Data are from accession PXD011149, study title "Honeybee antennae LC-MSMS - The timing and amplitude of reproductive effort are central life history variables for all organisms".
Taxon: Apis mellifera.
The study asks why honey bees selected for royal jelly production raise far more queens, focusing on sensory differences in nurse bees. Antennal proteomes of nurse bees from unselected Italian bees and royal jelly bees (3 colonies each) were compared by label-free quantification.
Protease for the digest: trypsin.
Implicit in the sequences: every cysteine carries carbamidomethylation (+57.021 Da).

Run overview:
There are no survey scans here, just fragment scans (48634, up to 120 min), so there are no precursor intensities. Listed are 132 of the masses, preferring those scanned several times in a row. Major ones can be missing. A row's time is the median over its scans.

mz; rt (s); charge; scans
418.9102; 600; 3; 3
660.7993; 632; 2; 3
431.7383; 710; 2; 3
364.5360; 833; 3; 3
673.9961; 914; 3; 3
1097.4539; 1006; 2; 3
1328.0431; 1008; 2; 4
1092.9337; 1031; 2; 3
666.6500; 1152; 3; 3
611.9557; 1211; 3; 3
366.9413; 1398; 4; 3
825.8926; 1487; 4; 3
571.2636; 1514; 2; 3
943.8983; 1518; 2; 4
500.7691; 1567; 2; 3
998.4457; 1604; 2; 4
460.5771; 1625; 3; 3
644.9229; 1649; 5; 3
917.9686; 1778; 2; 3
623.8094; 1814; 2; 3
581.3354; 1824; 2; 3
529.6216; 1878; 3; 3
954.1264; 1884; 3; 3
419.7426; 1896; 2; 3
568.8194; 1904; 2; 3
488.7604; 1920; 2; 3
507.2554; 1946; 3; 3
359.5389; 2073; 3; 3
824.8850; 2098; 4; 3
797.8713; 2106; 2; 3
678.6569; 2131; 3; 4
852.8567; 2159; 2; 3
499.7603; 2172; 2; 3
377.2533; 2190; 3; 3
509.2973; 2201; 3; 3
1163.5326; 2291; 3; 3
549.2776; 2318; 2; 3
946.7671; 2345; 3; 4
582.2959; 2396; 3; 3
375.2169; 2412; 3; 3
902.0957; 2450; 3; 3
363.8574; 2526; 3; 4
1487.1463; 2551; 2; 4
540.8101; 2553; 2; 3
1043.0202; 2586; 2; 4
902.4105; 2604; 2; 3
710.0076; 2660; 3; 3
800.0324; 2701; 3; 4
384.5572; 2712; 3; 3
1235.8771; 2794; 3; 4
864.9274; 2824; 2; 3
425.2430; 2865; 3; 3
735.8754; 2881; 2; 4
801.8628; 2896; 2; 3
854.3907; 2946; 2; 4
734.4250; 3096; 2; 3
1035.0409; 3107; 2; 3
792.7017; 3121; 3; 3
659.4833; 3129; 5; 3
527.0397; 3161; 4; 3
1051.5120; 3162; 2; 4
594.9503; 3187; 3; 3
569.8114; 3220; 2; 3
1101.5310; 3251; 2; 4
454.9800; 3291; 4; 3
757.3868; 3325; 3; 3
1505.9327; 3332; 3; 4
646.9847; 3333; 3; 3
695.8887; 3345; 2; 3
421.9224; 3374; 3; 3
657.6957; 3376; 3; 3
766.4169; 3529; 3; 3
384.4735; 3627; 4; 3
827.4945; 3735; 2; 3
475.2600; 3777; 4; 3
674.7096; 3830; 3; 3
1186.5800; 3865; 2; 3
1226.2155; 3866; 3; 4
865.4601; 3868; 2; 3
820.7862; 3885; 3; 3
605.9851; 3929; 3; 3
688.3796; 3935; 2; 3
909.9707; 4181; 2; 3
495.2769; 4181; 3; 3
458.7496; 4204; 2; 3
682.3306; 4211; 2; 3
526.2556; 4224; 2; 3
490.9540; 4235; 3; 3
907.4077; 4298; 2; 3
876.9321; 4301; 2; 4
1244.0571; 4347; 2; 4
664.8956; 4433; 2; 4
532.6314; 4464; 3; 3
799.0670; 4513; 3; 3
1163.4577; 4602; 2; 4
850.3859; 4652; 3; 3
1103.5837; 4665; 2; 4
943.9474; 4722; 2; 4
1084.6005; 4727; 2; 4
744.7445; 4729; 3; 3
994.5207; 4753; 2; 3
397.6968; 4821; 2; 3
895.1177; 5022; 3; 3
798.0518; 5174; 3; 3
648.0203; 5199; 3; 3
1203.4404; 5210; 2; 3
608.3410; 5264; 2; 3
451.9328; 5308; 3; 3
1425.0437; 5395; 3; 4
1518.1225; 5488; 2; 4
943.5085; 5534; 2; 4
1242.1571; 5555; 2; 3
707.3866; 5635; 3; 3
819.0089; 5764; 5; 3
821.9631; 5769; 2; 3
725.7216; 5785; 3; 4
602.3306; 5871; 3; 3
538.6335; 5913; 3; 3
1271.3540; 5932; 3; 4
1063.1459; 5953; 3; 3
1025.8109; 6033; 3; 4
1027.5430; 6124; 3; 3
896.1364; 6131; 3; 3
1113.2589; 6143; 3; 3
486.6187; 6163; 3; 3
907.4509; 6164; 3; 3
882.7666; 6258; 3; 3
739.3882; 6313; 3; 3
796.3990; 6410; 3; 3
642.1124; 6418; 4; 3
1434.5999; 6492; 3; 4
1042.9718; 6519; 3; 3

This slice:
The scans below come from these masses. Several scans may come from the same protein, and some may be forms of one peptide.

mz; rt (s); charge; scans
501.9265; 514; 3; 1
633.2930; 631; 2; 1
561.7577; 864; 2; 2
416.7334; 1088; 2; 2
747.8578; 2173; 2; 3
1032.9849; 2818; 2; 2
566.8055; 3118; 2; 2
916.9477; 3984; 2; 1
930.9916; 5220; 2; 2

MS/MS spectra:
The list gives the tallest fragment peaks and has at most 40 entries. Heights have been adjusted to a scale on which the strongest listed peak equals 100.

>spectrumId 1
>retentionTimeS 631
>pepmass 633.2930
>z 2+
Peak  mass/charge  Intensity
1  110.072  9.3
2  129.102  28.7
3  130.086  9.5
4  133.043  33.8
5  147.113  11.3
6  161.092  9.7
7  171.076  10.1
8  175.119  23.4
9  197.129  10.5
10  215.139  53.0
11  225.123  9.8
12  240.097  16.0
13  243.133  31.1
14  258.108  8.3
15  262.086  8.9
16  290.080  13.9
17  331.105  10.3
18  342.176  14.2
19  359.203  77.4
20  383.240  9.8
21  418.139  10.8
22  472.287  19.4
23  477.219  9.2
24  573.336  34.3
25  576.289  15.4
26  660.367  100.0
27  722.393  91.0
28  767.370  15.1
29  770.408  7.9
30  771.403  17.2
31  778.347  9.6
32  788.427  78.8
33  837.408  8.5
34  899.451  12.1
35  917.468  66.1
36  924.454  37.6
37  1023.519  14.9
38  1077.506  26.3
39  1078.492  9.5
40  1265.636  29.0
Annotation: y1 +R at 175.119; y3 +PS at 359.203; y4 +L at 472.287; y5 +T at 573.336; y6 +S at 660.367; y7 +Q at 788.427; y8 +E at 917.468; y9 +C at 1077.506; y3-NH3 at 342.176; y7-H2O at 770.408; y7-NH3 at 771.403; y8-H2O at 899.451; b2-H2O at 171.076; b3-H2O at 331.105; a2 at 161.092; internal-TL-H2O at 197.129; internal-TL at 215.139; internal-EQ-H2O at 240.097; internal-EQ at 258.108; internal-CE-CO at 262.086; internal-CE at 290.080; internal-CEQ at 418.139; Imm-C(cam) at 133.043
Shortlist:
  TSCEQSTLPSR: confident
Source protein: Microsomal triglyceride transfer protein large subunit (551250, A0A7M7R9P8)
Further peaks fit a co-eluting peptide: ELVSDPNQHVK (2+, m/z 633.33): y1 at 147.113; b2 at 243.133; y3 at 383.240; y6 at 722.393; y8 at 924.454; y9 at 1023.519

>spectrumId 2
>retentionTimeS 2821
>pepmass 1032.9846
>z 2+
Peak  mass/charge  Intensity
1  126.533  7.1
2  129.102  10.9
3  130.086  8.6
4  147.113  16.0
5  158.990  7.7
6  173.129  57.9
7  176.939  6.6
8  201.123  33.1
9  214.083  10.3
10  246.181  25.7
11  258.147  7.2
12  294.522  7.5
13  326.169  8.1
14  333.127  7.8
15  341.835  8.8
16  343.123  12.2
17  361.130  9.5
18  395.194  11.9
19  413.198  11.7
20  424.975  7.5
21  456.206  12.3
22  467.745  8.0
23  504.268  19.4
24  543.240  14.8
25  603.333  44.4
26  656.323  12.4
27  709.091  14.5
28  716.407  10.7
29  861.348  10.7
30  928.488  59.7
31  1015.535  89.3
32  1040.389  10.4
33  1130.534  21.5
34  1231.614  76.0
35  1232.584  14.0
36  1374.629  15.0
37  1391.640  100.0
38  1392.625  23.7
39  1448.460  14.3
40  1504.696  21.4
Annotation: y1 +K at 147.113; y2 +V at 246.181; y4 +EE at 504.268; y5 +V at 603.333; y6 +I at 716.407; y8 +PD at 928.488; y9 +S at 1015.535; y11 +TD at 1231.614; y12 +C at 1391.640; y13 +L at 1504.696; b2 +TV at 201.123; b3 +G at 258.147; y1-H2O at 129.102; y1-NH3 at 130.086; y12-NH3 at 1374.629; b6-H2O at 543.240; b7-H2O at 656.323; a2 at 173.129; internal-PDI at 326.169
Shortlist:
  TVGSSELCTDSPDIVEEVK: confident
Source protein: 2-aminoethanethiol dioxygenase (724666, A0A7M7GZU5)

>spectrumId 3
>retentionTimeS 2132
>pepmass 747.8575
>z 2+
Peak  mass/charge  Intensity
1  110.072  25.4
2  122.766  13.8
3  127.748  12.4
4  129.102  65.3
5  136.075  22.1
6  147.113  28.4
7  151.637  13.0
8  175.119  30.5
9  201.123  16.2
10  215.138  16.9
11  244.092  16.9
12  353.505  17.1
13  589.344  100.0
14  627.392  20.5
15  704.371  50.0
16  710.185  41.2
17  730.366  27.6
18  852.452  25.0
Annotation: no assignments
Shortlist: no peptide assigned

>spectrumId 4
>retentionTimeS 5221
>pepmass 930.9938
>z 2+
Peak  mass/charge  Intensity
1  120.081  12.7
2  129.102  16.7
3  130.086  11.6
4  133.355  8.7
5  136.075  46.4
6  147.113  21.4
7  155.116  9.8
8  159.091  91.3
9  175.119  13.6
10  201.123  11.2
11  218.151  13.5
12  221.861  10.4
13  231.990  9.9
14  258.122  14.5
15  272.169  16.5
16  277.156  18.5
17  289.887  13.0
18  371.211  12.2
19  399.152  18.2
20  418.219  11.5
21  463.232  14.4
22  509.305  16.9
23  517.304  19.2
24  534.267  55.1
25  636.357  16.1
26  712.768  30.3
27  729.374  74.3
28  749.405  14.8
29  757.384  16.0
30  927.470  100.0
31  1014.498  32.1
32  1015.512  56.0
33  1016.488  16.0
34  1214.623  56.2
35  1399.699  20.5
Annotation: y1 +K at 147.113; y2 +A at 218.151; y5 +ADI at 517.304; y7 +PD at 729.374; y9 +PT at 927.470; y10 +S at 1014.498; y12 +SL at 1214.623; b2 +YL at 277.156; b3 +W at 463.232; b4 +A at 534.267; y1-H2O at 129.102; y1-NH3 at 130.086; y2-NH3 at 201.123; internal-WA at 258.122; internal-PDAD at 399.152; Imm-Y at 136.075; Imm-W at 159.091
Shortlist:
  YLWALSLSPTPDADIAK: confident
Source protein: Microsomal triglyceride transfer protein large subunit (551250, A0A7M7R9P8)

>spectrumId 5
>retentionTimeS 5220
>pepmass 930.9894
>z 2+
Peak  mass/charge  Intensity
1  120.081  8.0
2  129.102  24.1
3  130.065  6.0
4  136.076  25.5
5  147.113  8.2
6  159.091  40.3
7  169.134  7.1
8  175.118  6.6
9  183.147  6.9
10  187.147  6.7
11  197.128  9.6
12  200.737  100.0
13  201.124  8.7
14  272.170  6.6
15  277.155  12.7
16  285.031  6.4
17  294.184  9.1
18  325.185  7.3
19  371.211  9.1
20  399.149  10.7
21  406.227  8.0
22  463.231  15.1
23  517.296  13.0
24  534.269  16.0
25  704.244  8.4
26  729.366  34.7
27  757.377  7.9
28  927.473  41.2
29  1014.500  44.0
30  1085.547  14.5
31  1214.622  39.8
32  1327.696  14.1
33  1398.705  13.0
Same precursor as scan 4 and at about the same time. Shared peaks include that scan's b3, b4, y1, y5, y7, y9, y10 and y12.
Annotation: y1 +K at 147.113; y5 at 517.296; y7 +PD at 729.366; y9 +PT at 927.473; y10 +S at 1014.500; y12 +SL at 1214.622; y13 +L at 1327.696; b2 +YL at 277.155; b3 +W at 463.231; b4 +A at 534.269; y1-H2O at 129.102; y2-NH3 at 201.124; internal-PDAD at 399.149; Imm-Y at 136.076; Imm-W at 159.091
Shortlist:
  YLWALSLSPTPDADIAK: confident
Source protein: Microsomal triglyceride transfer protein large subunit (551250, A0A7M7R9P8)

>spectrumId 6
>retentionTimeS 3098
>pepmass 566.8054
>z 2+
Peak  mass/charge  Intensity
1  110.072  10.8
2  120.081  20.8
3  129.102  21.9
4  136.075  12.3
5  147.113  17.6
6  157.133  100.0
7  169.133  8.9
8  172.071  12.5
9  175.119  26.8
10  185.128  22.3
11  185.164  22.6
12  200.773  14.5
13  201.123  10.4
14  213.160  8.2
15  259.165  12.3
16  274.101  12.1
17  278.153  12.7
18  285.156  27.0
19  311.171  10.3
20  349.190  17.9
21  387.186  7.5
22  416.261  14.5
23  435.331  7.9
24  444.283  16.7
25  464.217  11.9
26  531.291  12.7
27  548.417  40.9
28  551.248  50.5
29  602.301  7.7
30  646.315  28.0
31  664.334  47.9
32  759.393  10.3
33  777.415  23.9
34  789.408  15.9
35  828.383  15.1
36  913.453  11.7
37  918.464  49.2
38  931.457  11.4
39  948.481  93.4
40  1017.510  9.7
Annotation: y1 +K at 147.113; y2 +M at 278.153; y3 +A at 349.190; y4 +D at 464.217; y5 +S at 551.248; y6 +I at 664.334; y7 +L at 777.415; y9 +GN at 948.481; y10 2+ +I at 531.291; b2 +AI at 185.128; y1-H2O at 129.102; y9-NH3 at 931.457; a2 at 157.133; internal-GN at 172.071; internal-IS at 201.123; internal-SDA at 274.101; internal-IGN at 285.156; internal-ISDA at 387.186
Shortlist:
  AIGNLISDAMK: confident
Source protein: Heat shock protein 60A (409384, A0A7M7R753)

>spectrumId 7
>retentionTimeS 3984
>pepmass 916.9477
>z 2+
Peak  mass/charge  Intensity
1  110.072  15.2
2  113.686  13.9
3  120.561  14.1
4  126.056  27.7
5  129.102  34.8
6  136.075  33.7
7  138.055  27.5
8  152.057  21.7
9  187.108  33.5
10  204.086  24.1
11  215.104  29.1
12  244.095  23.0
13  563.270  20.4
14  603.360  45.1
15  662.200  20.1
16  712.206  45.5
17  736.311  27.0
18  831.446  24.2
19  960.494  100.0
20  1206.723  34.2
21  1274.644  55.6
Annotation: y7 at 831.446; y8 +E at 960.494; y11 +NSL at 1274.644; b2 +DV at 215.104; a2 at 187.108
Shortlist:
  DVDQTNSLELDDISLR: fairly confident
Source protein: Uncharacterized protein LOC409300 (LOC409300, A0A7M7MTT0)

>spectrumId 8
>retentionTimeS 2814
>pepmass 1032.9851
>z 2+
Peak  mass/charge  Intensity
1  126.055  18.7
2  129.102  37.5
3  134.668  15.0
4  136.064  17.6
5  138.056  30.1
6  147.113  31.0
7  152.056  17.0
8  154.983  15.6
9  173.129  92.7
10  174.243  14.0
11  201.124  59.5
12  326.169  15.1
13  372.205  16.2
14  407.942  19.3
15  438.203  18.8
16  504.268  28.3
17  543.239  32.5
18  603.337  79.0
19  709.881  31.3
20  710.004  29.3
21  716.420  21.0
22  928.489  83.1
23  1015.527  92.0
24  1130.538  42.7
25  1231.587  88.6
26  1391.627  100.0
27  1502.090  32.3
Same precursor as scan 2 and at about the same time. The peaks in common include scan 2's y1, y4, y5, y6, y8, y9, y11 and y12.
Annotation: y1 +K at 147.113; y4 +EEV at 504.268; y5 +V at 603.337; y6 +I at 716.420; y8 +PD at 928.489; y9 +S at 1015.527; y10 +D at 1130.538; y11 +T at 1231.587; y12 +C at 1391.627; b2 +TV at 201.124; y1-H2O at 129.102; b6-H2O at 543.239; a2 at 173.129; internal-PDI at 326.169
Shortlist:
  TVGSSELCTDSPDIVEEVK: confident
Source protein: 2-aminoethanethiol dioxygenase (724666, A0A7M7GZU5)

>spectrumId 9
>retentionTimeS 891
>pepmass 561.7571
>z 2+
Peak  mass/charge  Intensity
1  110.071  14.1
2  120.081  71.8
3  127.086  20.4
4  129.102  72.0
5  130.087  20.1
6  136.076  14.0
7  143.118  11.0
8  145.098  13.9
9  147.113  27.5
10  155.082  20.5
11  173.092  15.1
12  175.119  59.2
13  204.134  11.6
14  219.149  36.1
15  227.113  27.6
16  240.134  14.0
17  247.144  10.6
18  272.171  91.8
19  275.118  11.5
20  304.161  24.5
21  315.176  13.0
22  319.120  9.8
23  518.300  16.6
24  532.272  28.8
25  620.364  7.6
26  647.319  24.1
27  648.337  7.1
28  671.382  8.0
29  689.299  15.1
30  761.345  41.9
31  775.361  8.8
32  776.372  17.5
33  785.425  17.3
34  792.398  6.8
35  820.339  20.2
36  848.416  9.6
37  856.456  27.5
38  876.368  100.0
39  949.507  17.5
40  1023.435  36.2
Annotation: y1 +R at 175.119; y2 +E at 304.161; y4 +VE at 532.272; y6 +ND at 761.345; y7 +D at 876.368; y8 +F at 1023.435; b2 +VF at 247.144; a2 at 219.149; Imm-F at 120.081
Shortlist:
  VFDNDVEER: confident
Source protein: Microsomal triglyceride transfer protein large subunit (551250, A0A7M7R9P8)

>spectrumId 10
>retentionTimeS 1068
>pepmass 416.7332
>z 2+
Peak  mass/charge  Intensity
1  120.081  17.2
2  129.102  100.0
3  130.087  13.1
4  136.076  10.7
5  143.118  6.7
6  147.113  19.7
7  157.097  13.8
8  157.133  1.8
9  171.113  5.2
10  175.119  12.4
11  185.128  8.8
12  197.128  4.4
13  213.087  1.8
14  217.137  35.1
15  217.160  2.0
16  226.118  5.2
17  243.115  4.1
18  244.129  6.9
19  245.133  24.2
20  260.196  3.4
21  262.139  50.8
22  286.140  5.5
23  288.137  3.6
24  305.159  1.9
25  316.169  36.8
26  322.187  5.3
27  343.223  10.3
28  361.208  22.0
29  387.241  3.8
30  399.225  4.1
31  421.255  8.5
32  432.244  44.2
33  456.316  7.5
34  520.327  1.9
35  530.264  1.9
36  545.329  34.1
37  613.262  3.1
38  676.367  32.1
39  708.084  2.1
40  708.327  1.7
Annotation: y1 +K at 147.113; y2 +D at 262.139; y3 +V at 361.208; y4 +A at 432.244; y5 +L at 545.329; y6 +M at 676.367; b2 +GV at 157.097; b3 +M at 288.137; y1-NH3 at 130.087; y2-H2O at 244.129; a2 at 129.102; internal-AV-CO at 143.118; internal-LA-CO at 157.133; internal-AV at 171.113; internal-LA at 185.128; internal-ML-CO at 217.137; internal-ML at 245.133; internal-AVD at 286.140; internal-MLA at 316.169; internal-LAVD at 399.225
Shortlist:
  GVMLAVDK: confident
Source protein: Heat shock protein 60A (409384, A0A7M7R753)

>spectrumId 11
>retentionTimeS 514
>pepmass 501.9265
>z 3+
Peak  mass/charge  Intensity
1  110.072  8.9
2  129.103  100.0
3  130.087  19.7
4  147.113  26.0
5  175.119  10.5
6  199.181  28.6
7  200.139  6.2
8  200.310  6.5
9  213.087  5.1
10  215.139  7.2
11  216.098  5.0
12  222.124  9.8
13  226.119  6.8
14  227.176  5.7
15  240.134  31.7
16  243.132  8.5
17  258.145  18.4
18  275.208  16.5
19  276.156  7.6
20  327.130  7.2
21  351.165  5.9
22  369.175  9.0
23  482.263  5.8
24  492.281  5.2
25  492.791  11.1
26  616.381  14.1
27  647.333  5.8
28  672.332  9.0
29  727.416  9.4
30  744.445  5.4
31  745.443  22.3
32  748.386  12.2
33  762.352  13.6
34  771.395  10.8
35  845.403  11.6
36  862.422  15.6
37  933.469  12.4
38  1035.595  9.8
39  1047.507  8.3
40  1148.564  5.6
Annotation: y1 +K at 147.113; y2 +E at 276.156; y5 +ENK at 647.333; y6 +T at 748.386; y7 +N at 862.422; y8 +A at 933.469; y9 +N at 1047.507; y10 +T at 1148.564; b2 +II at 227.176; y1-H2O at 129.103; y1-NH3 at 130.087; y2-H2O at 258.145; y7-NH3 at 845.403; a2 at 199.181
Shortlist:
  IIETNANTENKEK: confident
Source protein: Uncharacterized protein LOC409300 (LOC409300, A0A7M7MTT0)

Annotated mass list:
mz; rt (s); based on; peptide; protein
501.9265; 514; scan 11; IIETNANTENKEK; Uncharacterized protein LOC409300 (A0A7M7MTT0)
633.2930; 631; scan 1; TSCEQSTLPSR; Microsomal triglyceride transfer protein large subunit (A0A7M7R9P8)
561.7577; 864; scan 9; VFDNDVEER; Microsomal triglyceride transfer protein large subunit (A0A7M7R9P8)
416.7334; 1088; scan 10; GVMLAVDK; Heat shock protein 60A (A0A7M7R753)
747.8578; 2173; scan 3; unknown; -
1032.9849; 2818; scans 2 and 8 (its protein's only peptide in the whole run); TVGSSELCTDSPDIVEEVK; 2-aminoethanethiol dioxygenase (A0A7M7GZU5) (rests on one peptide)
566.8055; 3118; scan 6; AIGNLISDAMK; Heat shock protein 60A (A0A7M7R753)
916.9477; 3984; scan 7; DVDQTNSLELDDISLR; Uncharacterized protein LOC409300 (A0A7M7MTT0)
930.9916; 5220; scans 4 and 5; YLWALSLSPTPDADIAK; Microsomal triglyceride transfer protein large subunit (A0A7M7R9P8)

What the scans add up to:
- Scans 1, 4, 5 and 9: 3 peptides of Microsomal triglyceride transfer protein large subunit (551250, A0A7M7R9P8). These scans cover residues 166-174, 197-207 and 403-419 of its 894 residues.
- Scans 6 and 10: 2 peptides of Heat shock protein 60A (409384, A0A7M7R753). These scans cover residues 138-145 and 176-186 of its 570 residues.
- Scans 7 and 11: 2 peptides of Uncharacterized protein LOC409300 (LOC409300, A0A7M7MTT0). These scans cover residues 372-384 and 441-456 of its 617 residues.